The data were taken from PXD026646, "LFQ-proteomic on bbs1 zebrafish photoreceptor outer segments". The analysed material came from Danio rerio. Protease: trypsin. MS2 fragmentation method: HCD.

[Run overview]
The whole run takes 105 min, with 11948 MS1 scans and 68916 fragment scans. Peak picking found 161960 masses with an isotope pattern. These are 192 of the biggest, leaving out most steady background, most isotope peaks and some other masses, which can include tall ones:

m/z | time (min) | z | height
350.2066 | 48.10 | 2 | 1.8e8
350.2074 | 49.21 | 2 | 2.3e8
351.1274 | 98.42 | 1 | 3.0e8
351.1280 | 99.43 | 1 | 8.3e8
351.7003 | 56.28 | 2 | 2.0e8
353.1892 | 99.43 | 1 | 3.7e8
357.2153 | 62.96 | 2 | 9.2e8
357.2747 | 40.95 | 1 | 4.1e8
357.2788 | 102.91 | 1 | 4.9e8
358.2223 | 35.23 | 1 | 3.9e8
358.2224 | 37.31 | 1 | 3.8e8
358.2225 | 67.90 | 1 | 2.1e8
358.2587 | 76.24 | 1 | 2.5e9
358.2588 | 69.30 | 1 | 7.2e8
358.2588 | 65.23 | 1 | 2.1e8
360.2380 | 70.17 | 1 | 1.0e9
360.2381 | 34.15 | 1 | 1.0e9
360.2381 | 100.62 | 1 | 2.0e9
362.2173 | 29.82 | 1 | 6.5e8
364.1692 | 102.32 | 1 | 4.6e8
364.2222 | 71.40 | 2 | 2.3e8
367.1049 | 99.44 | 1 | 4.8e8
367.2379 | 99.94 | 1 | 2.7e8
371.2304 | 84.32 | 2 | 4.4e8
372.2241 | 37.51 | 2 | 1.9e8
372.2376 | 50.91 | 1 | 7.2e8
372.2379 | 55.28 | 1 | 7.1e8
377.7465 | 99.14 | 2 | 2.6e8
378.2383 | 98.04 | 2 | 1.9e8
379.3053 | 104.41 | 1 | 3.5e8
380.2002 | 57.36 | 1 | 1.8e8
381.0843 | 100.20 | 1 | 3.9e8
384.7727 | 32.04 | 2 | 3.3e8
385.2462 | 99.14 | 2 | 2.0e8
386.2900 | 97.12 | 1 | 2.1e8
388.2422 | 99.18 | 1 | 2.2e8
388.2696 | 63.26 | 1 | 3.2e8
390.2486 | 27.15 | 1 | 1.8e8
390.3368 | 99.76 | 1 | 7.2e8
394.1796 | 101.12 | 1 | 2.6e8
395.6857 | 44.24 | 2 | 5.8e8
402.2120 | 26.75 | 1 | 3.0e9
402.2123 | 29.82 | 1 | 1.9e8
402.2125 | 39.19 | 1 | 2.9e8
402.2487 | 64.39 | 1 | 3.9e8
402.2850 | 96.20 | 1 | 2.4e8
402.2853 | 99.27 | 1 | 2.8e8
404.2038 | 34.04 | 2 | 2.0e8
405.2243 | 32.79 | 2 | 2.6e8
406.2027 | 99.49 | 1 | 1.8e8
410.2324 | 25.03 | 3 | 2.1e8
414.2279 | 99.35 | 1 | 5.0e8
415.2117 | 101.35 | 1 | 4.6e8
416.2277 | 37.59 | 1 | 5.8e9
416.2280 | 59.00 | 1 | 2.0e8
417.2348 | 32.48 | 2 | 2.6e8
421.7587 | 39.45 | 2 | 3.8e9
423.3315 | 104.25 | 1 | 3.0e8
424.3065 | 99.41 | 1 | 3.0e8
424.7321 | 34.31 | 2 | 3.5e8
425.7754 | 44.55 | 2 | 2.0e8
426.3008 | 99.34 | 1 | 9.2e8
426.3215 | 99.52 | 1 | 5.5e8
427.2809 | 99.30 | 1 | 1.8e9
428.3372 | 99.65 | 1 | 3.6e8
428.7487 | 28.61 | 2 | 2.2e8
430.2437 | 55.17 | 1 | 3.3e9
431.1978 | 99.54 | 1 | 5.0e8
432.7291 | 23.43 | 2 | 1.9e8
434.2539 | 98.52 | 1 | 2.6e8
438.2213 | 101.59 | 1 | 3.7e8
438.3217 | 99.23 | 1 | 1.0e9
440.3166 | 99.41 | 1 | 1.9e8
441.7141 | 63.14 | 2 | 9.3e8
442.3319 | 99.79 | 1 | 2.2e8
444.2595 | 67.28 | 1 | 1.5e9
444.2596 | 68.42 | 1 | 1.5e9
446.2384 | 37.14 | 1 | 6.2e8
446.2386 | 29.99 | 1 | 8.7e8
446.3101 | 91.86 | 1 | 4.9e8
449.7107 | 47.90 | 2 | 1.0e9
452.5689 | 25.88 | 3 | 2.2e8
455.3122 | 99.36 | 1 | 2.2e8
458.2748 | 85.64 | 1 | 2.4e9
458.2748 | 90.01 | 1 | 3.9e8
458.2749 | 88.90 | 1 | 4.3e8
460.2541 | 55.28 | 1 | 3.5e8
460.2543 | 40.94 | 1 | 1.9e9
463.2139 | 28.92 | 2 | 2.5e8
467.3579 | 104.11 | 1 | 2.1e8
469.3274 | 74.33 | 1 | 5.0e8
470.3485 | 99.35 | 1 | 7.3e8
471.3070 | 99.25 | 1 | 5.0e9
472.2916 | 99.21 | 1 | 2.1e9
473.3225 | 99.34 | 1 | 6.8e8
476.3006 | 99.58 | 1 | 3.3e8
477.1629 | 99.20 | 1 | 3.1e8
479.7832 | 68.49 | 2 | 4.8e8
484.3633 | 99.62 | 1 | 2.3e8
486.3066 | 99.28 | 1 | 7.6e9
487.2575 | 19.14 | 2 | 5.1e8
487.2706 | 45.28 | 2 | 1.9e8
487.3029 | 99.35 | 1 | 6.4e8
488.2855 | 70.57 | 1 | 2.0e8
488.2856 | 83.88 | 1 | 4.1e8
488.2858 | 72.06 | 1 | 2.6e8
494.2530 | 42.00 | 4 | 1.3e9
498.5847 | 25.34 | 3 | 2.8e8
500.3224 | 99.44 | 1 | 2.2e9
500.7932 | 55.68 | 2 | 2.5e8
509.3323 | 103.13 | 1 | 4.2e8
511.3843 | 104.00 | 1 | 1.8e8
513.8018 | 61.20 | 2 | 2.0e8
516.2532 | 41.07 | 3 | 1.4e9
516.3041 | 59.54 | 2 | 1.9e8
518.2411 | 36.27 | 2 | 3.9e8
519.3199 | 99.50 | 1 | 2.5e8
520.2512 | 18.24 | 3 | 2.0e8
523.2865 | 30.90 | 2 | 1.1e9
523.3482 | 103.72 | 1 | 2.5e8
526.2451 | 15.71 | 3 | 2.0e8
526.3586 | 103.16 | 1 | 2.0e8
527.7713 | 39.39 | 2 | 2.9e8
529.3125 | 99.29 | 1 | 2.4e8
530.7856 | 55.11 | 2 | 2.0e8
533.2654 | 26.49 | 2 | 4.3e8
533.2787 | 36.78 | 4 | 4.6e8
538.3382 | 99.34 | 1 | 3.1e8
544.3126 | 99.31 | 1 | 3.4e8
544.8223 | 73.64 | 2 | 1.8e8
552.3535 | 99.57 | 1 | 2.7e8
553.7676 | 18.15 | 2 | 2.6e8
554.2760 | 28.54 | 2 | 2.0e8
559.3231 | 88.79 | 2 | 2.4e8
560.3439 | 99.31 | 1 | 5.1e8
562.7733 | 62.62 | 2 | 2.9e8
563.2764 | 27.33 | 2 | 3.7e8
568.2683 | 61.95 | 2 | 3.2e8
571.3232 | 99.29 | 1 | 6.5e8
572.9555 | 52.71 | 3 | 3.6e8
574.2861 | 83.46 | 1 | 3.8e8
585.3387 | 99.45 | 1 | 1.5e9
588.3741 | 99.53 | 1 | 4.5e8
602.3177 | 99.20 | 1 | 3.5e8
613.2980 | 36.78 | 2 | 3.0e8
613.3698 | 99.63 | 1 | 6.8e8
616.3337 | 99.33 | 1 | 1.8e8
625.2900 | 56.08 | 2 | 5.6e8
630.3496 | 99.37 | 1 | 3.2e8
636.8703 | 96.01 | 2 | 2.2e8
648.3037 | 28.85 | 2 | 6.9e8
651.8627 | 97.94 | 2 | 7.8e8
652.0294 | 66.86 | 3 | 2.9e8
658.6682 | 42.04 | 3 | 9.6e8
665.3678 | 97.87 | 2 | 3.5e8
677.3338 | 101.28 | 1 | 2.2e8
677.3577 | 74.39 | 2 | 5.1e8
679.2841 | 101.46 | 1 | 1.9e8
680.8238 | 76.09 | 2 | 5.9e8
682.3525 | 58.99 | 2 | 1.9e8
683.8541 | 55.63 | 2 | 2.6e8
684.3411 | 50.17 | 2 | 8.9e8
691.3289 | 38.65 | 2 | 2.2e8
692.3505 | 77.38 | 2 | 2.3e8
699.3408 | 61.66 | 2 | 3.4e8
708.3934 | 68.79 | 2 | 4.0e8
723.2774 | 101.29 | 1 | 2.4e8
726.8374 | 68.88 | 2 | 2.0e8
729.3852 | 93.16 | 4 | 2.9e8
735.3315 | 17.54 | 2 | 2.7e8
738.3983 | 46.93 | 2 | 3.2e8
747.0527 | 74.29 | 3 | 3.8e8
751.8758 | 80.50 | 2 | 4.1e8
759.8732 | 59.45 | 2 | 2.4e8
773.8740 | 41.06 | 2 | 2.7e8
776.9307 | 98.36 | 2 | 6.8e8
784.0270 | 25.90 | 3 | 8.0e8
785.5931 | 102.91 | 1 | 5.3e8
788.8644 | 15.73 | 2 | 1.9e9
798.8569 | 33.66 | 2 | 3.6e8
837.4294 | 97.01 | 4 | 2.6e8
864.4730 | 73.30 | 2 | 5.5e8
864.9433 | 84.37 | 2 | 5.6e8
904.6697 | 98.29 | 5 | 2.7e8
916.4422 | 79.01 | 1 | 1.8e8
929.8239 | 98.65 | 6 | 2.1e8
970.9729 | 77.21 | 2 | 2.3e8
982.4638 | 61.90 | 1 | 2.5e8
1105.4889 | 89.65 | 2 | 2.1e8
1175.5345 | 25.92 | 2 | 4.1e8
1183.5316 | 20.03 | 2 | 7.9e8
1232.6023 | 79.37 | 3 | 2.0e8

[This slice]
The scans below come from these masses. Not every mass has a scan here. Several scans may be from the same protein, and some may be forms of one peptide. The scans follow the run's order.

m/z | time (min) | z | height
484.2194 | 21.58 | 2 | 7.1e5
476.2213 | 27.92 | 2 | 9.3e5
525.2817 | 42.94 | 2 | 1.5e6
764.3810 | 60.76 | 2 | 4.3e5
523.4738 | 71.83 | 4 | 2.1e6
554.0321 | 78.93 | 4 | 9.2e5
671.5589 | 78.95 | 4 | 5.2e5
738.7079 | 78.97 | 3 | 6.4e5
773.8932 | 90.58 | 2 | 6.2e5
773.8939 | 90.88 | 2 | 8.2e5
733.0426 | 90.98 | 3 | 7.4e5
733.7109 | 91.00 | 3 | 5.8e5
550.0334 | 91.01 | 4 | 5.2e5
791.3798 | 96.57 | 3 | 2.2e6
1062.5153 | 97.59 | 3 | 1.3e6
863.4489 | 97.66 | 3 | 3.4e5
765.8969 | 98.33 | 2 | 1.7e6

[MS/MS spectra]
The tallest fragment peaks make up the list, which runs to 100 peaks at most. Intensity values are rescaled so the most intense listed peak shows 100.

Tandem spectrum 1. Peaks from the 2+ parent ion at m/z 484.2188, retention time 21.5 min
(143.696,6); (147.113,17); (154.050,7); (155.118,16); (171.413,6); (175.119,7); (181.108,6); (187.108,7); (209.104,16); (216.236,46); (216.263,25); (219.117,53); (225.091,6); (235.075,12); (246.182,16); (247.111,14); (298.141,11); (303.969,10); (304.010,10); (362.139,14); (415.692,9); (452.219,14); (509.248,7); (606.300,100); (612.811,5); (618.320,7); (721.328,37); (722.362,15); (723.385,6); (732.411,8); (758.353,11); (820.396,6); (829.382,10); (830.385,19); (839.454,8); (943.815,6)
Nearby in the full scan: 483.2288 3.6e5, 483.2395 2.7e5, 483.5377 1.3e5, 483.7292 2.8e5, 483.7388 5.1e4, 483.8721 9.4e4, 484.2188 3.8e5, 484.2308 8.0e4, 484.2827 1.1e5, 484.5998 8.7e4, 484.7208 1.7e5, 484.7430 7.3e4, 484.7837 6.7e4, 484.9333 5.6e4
Possible peptides:
- M(ox)VDPNGYR (prob. 99%)
Matched peaks:
y1	175.119
a2	219.117
b2	247.111
b3-CH4SO	298.141
b3	362.139
prec-CH4SO 2+	452.219
y4	509.248
y5	606.300
y6	721.328
y7	820.396

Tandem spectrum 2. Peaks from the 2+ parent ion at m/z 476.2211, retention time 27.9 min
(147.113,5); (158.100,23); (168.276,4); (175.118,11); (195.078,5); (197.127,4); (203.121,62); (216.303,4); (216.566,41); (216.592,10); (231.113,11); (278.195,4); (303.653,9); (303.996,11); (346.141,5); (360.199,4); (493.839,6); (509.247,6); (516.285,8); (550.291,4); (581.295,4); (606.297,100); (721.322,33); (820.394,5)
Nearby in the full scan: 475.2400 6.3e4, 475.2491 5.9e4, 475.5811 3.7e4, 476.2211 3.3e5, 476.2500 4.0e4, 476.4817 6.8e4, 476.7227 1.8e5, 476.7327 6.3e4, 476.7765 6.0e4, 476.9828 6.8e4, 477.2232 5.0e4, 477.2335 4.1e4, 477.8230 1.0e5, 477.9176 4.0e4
Relative to scan 1, the neutral mass is about 16.00 Da lighter. The peaks in common include scan 1's y1, y4, y5, y6 and y7. Moved by the same mass: that scan's b2 to 231.113, b3 to 346.141.
Possible peptides:
- MVDPNGYR (prob. 99%)
Matched peaks:
y1	175.118
a2	203.121
b2	231.113
y5 2+	303.653
b3	346.141
y4	509.247
y5	606.297
y6	721.322
y7	820.394

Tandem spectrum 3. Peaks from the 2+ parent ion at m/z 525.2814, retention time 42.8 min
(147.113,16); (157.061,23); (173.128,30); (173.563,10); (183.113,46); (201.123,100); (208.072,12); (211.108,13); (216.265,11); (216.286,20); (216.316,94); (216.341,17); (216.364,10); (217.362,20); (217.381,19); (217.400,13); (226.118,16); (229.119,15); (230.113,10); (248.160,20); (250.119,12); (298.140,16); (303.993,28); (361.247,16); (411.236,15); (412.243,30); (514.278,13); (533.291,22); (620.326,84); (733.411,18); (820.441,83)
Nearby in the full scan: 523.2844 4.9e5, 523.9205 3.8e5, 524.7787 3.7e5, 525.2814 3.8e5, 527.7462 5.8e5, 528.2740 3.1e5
Possible peptides:
- EVSLSGDLTK picked at isotope +1 (prob. 99%)
Matched peaks:
y1	147.113
a2	201.123
b2-H2O	211.108
b2	229.119
y2	248.160
b3-H2O	298.140
y3	361.247
y5	533.291
y6	620.326
y7	733.411
y8	820.441

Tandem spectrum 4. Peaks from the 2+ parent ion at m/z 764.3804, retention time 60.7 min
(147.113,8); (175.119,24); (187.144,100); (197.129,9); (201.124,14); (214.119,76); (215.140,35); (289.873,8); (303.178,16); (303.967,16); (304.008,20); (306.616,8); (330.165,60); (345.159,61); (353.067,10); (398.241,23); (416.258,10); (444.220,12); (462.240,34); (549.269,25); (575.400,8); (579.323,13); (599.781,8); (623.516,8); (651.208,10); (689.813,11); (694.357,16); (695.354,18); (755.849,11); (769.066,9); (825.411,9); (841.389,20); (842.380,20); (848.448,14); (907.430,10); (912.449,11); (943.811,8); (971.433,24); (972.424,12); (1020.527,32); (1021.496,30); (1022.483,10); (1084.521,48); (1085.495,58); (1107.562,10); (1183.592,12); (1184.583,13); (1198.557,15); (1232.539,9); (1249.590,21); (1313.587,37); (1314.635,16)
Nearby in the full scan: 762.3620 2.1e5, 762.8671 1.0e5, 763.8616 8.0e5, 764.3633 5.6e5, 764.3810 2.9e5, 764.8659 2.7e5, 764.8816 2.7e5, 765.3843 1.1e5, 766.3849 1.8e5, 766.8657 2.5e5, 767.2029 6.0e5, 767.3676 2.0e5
Possible peptides:
- VNMVTASYLSPAM(ox)K (prob. 99%)
Matched peaks:
y1	147.113
b2	214.119
b3	345.159
y4-CH4SO	398.241
b4	444.220
y4	462.240
y5	549.269
y7	825.411
y8-CH4SO	848.448
y8	912.449
y10	1084.521
y11	1183.592
y12	1314.635
Probably mixed in: TLDLNEM(ox)DYIQR, charge 2, m/z 763.86; its peaks: y1 175.119, b2 215.140, y2 303.178, b3 330.165, y3 416.258, y4 579.323, y6 841.389

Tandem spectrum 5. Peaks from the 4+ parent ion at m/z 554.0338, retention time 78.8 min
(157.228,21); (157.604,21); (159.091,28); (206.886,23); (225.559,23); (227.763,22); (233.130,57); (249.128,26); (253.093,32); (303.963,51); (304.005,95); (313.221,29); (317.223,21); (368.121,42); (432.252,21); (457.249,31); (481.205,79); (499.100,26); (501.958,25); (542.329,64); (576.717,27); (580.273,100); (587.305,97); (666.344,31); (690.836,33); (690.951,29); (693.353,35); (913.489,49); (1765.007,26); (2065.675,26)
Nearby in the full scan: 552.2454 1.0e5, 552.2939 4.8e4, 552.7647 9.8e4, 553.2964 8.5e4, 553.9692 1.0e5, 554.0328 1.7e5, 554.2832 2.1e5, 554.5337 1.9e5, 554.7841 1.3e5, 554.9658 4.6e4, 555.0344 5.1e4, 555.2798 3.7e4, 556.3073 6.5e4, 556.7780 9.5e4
Possible peptides:
- DHDIVISM(ox)LPYSFHPQVAK (prob. 99%)
Matched peaks:
b2	253.093
y3	317.223
b3	368.121
y8 2+	457.249
b4	481.205
y5	542.329
b5	580.273
y10 2+	587.305
b6	693.353
y8	913.489

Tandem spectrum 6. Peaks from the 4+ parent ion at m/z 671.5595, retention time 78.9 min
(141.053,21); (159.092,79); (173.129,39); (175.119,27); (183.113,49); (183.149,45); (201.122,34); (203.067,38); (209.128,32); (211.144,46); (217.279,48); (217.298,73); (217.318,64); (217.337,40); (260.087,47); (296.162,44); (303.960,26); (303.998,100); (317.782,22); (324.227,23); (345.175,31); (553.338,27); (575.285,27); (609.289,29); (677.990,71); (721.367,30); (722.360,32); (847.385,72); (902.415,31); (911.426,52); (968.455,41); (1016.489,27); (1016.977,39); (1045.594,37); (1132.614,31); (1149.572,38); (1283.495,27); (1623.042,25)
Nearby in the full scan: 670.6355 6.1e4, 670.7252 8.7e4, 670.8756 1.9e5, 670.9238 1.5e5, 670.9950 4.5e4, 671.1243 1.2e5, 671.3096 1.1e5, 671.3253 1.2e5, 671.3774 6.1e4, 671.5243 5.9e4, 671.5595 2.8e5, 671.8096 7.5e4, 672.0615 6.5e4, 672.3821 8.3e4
Possible peptides:
- SDGLYDPLEYENHPELYTSHFR picked at isotope +1 (prob. 85%)
Matched peaks:
y1	175.119
b2	203.067
b3	260.087
y9 2+	575.285
y16 3+	677.990
y14-H2O 2+	902.415
y14 2+	911.426
y16 2+	1016.489
y9	1149.572

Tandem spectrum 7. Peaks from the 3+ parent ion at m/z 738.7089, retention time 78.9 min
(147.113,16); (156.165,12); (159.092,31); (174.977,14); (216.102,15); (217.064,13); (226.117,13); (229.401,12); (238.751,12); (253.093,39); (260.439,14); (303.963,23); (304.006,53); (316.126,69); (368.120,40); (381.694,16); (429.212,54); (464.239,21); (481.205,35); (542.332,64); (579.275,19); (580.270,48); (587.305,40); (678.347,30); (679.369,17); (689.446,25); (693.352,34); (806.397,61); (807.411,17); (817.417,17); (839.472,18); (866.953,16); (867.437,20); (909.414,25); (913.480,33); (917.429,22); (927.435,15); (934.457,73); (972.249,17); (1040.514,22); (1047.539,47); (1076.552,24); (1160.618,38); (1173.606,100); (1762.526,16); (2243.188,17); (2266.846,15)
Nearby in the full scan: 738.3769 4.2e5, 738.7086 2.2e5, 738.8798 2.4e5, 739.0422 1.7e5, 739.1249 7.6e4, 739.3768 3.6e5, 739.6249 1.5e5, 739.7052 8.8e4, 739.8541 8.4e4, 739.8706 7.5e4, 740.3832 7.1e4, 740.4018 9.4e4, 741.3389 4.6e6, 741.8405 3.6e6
Possible peptides:
- DHDIVISM(ox)LPYSFHPQVAK picked at isotope +1 (prob. 99%)
Matched peaks:
y1	147.113
PQ internal	226.117
b2	253.093
b3	368.120
b7-H2O 2+	381.694
b4	481.205
y5	542.332
b5	580.270
y10 2+	587.305
b6	693.352
y14 2+	817.417
y15 2+	866.953
b8-H2O	909.414
y8	913.480
b8	927.435
b9	1040.514
y9	1076.552
y10	1173.606

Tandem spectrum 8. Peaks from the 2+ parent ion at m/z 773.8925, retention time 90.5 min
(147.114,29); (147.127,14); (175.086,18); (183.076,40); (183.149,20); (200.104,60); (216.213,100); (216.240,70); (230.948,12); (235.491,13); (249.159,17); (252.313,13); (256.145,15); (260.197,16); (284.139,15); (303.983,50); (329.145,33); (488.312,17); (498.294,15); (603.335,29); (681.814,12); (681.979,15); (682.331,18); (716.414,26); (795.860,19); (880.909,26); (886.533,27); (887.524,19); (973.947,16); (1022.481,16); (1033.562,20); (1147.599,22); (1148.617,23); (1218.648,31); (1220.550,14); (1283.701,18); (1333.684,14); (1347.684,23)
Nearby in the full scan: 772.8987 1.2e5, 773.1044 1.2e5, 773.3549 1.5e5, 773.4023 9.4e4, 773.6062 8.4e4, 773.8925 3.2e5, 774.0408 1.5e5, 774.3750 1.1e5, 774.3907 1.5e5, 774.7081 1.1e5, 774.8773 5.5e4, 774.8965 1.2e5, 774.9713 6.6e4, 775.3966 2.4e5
Possible peptides:
- AQEANM(ox)GLLDDLLK (prob. 99%)
Matched peaks:
y1	147.114
b2-NH3	183.076
b2	200.104
y2	260.197
b3	329.145
y4	488.312
y5	603.335
y6	716.414
y8	886.533
y9	1033.562
y10	1147.599
y11	1218.648
y12	1347.684

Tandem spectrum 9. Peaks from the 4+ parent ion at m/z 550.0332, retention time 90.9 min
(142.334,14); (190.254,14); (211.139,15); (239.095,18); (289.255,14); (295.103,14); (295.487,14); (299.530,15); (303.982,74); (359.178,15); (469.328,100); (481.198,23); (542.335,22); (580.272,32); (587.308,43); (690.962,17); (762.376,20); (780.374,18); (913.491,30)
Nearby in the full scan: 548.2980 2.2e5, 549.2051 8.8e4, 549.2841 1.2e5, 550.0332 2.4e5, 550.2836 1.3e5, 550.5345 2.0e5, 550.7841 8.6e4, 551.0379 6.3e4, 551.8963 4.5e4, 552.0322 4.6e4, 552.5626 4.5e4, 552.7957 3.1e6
Against scan 5, this peptide measures about 16.00 Da lighter. The peaks in common include scan 5's b4, b5, y5, y8 and y10 2+.
Possible peptides:
- DHDIVISMLPYSFHPQVAK (prob. 90%)
Matched peaks:
b4	481.198
y5	542.335
b5	580.272
y10 2+	587.308
b7-H2O	762.376
b7	780.374
y8	913.491

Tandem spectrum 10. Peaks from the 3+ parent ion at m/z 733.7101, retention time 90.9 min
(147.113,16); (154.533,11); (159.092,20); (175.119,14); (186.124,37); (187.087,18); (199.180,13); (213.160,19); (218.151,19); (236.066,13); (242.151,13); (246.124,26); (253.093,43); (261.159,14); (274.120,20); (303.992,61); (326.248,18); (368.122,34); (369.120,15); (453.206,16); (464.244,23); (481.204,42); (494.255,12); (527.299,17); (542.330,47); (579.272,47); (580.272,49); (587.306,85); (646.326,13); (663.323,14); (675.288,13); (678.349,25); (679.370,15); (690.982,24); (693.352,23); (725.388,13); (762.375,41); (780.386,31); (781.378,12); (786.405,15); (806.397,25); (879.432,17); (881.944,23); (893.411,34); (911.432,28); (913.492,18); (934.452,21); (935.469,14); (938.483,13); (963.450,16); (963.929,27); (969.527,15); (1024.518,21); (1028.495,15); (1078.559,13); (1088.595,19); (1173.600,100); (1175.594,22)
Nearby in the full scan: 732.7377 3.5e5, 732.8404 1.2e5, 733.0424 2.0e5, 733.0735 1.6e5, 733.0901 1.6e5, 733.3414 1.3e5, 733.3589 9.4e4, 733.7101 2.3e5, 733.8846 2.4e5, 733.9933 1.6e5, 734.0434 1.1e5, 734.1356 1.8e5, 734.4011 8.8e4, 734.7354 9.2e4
Possible peptides:
- DHDIVISMLPYSFHPQVAK picked at isotope +2 (prob. 99%)
Matched peaks:
y1	147.113
IV internal	213.160
y2	218.151
b2	253.093
b3	368.122
a4	453.206
b4	481.204
y5	542.330
b5	580.272
y10 2+	587.306
b6	693.352
b7-H2O	762.375
b7	780.386
b8-H2O	893.411
b8	911.432
y8	913.492
b9	1024.518
y10	1173.600

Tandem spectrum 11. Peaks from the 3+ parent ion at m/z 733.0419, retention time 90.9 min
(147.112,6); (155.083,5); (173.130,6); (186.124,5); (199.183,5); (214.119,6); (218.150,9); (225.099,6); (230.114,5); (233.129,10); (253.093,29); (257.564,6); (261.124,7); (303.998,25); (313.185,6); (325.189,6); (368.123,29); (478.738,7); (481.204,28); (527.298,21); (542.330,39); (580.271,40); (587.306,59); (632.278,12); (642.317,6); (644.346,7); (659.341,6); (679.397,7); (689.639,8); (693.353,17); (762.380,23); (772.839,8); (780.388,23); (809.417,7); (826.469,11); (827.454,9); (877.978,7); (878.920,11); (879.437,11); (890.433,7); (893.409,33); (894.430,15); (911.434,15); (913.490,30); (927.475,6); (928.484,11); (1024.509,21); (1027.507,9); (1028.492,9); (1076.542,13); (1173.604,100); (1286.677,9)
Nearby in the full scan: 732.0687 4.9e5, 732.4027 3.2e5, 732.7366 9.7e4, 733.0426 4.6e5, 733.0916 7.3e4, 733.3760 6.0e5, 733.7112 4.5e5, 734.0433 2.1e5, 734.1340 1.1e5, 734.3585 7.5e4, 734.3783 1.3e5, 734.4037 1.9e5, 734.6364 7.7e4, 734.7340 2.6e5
The same neutral mass as scan 9, in a different charge state and at about the same time. The peaks in common include that scan's b4, b5, b7, y5, y8 and y10 2+.
Possible peptides:
- DHDIVISMLPYSFHPQVAK (prob. 99%)
Matched peaks:
y1	147.112
y2	218.150
a2	225.099
PY-CO internal	233.129
b2	253.093
PY internal	261.124
PQV internal	325.189
b3	368.123
b4	481.204
y5	542.330
b5	580.271
y10 2+	587.306
PYSFH internal	632.278
y6	679.397
b6	693.353
b7-H2O	762.380
b7	780.388
y14 2+	809.417
y7	826.469
b8-H2O	893.409
b8	911.434
y8	913.490
b9	1024.509
y9	1076.542
y10	1173.604
y11	1286.677

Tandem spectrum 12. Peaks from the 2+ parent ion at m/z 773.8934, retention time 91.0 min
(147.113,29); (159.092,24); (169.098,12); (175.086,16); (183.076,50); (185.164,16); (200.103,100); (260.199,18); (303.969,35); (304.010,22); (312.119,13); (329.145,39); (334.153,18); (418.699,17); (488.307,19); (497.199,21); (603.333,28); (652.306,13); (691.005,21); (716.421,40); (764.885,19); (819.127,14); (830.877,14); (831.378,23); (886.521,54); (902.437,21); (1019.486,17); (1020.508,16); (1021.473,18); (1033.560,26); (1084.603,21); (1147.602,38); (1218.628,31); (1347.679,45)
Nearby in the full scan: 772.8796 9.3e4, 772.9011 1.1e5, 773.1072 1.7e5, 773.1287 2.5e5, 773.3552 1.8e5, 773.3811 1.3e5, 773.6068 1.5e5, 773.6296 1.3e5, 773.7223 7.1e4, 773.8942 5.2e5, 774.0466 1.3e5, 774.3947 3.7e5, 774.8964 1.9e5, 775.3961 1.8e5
The same precursor as scan 8. Recurring here: scan 8's y4, y5, y6, y8, y9, y10, y11 and y12.
Possible peptides:
- AQEANM(ox)GLLDDLLK (prob. 99%)
Matched peaks:
y1	147.113
b2-NH3	183.076
b2	200.103
y2	260.199
b3-NH3	312.119
b3	329.145
y4	488.307
b5-NH3	497.199
y5	603.333
y6	716.421
prec-H2O 2+	764.885
y8	886.521
y9	1033.560
y10	1147.602
y11	1218.628
y12	1347.679

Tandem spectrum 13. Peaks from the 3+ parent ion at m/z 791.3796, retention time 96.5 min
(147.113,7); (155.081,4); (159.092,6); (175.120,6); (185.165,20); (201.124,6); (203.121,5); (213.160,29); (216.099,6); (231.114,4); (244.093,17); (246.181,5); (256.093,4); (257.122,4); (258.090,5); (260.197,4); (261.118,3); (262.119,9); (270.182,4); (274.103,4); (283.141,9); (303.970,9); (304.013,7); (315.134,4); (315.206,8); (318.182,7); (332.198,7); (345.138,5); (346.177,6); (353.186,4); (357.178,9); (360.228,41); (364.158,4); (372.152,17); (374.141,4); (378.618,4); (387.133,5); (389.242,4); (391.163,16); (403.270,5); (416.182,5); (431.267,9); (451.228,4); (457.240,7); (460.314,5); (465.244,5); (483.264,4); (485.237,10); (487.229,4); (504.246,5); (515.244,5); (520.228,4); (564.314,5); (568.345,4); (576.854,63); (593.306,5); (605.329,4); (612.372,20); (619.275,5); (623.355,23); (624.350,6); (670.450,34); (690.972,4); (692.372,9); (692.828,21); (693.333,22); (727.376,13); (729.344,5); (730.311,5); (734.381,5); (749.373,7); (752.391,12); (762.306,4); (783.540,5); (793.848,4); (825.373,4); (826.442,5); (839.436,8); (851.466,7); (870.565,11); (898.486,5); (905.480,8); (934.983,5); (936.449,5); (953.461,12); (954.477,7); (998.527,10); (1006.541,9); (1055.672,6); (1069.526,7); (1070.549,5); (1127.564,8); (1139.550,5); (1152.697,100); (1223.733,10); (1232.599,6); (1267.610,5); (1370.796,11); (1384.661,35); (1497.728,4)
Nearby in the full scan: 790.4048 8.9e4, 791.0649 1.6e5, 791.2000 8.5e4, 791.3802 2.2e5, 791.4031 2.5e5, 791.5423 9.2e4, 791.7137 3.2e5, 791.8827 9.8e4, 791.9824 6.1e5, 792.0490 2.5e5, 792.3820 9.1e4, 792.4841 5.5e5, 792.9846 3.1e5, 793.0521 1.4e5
Possible peptides:
- GAQDIFNELPC(cam)EFVEPHELK (prob. 99%)
Matched peaks:
y1	147.113
b3	257.122
y2	260.197
b4	372.152
y3	389.242
a5	457.240
b5	485.237
y5-H2O	605.329
y5	623.355
y11 2+	692.828
y11 2+ isotope	693.333
y6-H2O	734.381
y12 2+	749.373
y6	752.391
y7	851.466
y8	998.527
y9	1127.564
y11	1384.661
y12	1497.728
Probably mixed in: IVFAPGQSIPLTIVK, charge 2, m/z 791.98; its peaks: b2 213.160, y2 246.181, b3 360.228, b4 431.267, y4 460.314, y6 670.450, y8 870.565, y11 1152.697, y12 1223.733, y13 1370.796

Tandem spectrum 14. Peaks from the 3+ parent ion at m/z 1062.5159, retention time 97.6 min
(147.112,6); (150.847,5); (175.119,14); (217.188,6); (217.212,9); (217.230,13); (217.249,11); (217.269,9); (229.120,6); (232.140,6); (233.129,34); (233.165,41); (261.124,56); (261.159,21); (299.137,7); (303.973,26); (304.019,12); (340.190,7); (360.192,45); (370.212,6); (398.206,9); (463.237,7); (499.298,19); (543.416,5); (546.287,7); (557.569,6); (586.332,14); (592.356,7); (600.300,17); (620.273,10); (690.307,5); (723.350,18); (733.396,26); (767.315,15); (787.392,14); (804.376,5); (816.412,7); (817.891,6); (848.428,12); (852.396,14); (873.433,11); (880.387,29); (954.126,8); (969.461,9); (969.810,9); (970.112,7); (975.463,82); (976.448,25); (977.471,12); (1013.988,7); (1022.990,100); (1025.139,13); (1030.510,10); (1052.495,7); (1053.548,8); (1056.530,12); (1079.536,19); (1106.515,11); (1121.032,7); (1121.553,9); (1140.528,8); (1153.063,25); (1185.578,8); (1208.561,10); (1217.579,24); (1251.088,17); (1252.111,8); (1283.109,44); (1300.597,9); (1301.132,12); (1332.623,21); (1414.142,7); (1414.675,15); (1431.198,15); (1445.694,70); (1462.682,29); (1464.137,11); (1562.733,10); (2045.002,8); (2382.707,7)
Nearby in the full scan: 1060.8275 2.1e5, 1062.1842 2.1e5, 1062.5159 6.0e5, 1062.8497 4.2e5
Possible peptides:
- LFPYVMEM(ox)LPSDATKPLEEEDFSPQVR picked at isotope +1 (prob. 98%)
Matched peaks:
y1	175.119
PY-CO internal	233.129
a2	233.165
PY internal	261.124
b2	261.159
PYV internal	360.192
y4	499.298
y5	586.332
PSDATK internal	600.300
PYVME internal	620.273
y12 2+	723.350
y6	733.396
PYVMEM(ox) internal	767.315
y13 2+	787.392
y7	848.428
y15 2+	873.433
y25 3+	975.463
y8	977.471
y18-H2O 2+	1013.988
y18 2+	1022.990
y19 2+	1079.536
y9	1106.515
b9	1140.528
y20 2+	1153.063
y21-CH4SO 2+	1185.578
y21-H2O 2+	1208.561
y21 2+	1217.579
y22 2+	1283.109
y23 2+	1332.623
y24 2+	1414.142
y12	1445.694
y25 2+	1462.682
y18	2045.002

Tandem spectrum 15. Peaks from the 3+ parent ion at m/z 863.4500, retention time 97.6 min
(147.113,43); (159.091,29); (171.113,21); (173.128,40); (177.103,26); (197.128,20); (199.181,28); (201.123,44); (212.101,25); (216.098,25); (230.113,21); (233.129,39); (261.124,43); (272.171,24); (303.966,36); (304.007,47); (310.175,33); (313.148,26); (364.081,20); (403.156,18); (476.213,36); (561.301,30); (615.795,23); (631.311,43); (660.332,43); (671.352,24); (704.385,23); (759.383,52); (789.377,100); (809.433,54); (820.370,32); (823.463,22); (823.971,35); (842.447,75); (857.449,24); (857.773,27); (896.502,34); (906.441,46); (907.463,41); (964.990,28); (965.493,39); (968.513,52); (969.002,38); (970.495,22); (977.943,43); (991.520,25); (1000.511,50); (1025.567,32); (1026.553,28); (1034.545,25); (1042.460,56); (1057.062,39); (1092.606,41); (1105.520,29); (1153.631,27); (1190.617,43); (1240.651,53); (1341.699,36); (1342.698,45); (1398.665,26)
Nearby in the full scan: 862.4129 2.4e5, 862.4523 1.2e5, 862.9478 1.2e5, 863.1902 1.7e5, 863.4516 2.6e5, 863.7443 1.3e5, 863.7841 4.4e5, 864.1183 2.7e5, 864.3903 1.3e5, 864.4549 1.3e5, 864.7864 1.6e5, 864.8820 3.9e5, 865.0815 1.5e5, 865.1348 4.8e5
Possible peptides:
- YPNTIAVM(ox)LDITSQEGHLESLIK (prob. 99%)
Matched peaks:
y1	147.113
a2	233.129
b2	261.124
PNT internal	313.148
b4	476.213
b6	660.332
y12 2+	671.352
prec-H2O 3+	857.449
prec-NH3 3+	857.773
y8	896.502
b8	906.441
y17 2+	964.990
y17 2+ isotope	965.493
y18-H2O 2+	991.520
b18 2+	1000.511
y9	1025.567
y19 2+	1057.062
y10	1153.631
y11	1240.651
y12	1341.699
y12 isotope	1342.698

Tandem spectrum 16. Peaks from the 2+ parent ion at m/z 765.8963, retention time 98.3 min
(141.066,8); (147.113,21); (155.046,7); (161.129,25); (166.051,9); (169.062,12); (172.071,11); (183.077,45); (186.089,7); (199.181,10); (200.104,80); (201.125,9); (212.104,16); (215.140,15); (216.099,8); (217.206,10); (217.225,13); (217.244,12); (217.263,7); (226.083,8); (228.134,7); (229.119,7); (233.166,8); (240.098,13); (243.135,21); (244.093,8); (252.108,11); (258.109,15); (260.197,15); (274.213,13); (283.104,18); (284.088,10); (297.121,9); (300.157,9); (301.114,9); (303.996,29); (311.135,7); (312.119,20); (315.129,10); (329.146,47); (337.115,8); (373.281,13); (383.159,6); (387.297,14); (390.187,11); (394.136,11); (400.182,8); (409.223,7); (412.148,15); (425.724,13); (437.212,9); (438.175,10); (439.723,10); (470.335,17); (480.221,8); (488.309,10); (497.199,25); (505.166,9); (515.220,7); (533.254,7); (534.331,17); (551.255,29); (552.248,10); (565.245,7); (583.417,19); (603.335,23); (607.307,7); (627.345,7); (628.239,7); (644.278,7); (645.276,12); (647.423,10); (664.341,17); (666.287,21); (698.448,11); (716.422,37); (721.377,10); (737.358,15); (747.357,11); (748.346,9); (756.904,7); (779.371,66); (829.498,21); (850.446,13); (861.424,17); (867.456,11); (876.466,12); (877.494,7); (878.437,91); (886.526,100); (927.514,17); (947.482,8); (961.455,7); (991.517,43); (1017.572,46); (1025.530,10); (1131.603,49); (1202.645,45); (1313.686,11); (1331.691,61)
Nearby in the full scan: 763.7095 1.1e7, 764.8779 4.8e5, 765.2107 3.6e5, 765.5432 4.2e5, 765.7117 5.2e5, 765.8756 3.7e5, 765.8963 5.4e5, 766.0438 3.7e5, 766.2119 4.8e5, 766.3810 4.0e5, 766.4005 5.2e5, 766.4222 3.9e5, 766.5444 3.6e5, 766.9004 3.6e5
Relative to scan 8, the neutral mass is about 15.99 Da lighter. Recurring here: that scan's b2, b3, y1, y2, y4, y5, y6 and y8. Moved by the same mass: that scan's y9 to 1017.572, y10 to 1131.603, y11 to 1202.645, y12 to 1331.691.
Possible peptides:
- AQEANMGLLDDLLK (prob. 99%)
Matched peaks:
y1	147.113
b2-NH3	183.077
AN internal	186.089
b2	200.104
LD-CO internal	201.125
LD internal	229.119
QE-H2O internal	240.098
QE internal	258.109
y2	260.197
EAN-H2O internal	297.121
b3-H2O	311.135
b3-NH3	312.119
EAN internal	315.129
b3	329.146
y3	373.281
b4-NH3	383.159
b4	400.182
y4	488.309
b5-NH3	497.199
y5	603.335
b6-NH3	628.239
b6	645.276
y6	716.422
y13-H2O 2+	721.377
y7	829.498
y8	886.526
y9	1017.572
y10	1131.603
y11	1202.645
y12-H2O	1313.686
y12	1331.691

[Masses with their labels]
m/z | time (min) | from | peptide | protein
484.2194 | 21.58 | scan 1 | M(ox)VDPNGYR | aass
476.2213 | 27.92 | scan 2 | MVDPNGYR | aass
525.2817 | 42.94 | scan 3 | EVSLSGDLTK picked at isotope +1 | aass
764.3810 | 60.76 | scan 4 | VNMVTASYLSPAM(ox)K | aass
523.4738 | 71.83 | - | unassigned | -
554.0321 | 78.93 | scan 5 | DHDIVISM(ox)LPYSFHPQVAK | aass
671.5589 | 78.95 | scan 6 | SDGLYDPLEYENHPELYTSHFR picked at isotope +1 | aass
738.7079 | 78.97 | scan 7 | DHDIVISM(ox)LPYSFHPQVAK picked at isotope +1 | aass
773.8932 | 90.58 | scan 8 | AQEANM(ox)GLLDDLLK | aass
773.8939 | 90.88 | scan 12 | AQEANM(ox)GLLDDLLK | aass
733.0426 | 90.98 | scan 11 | DHDIVISMLPYSFHPQVAK | aass
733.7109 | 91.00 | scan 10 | DHDIVISMLPYSFHPQVAK picked at isotope +2 | aass
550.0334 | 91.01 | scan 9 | DHDIVISMLPYSFHPQVAK | aass
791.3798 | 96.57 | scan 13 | GAQDIFNELPC(cam)EFVEPHELK | aass
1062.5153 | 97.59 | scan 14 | LFPYVMEM(ox)LPSDATKPLEEEDFSPQVR picked at isotope +1 | aass
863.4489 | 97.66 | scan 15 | YPNTIAVM(ox)LDITSQEGHLESLIK | aass
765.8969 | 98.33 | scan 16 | AQEANMGLLDDLLK | aass

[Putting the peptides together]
- Scans 1, 2, 3, 4, 5, 6, 7, 8, 9, 10, 11, 12, 13, 14, 15 and 16: 9 peptides of Alpha-aminoadipic semialdehyde synthase, mitochondrial isoform X1 (aass, A0AC58IVD6). These scans cover residues 122-135, 146-153, 237-266, 282-303, 427-453, 532-573 and 580-593 of its 935 residues.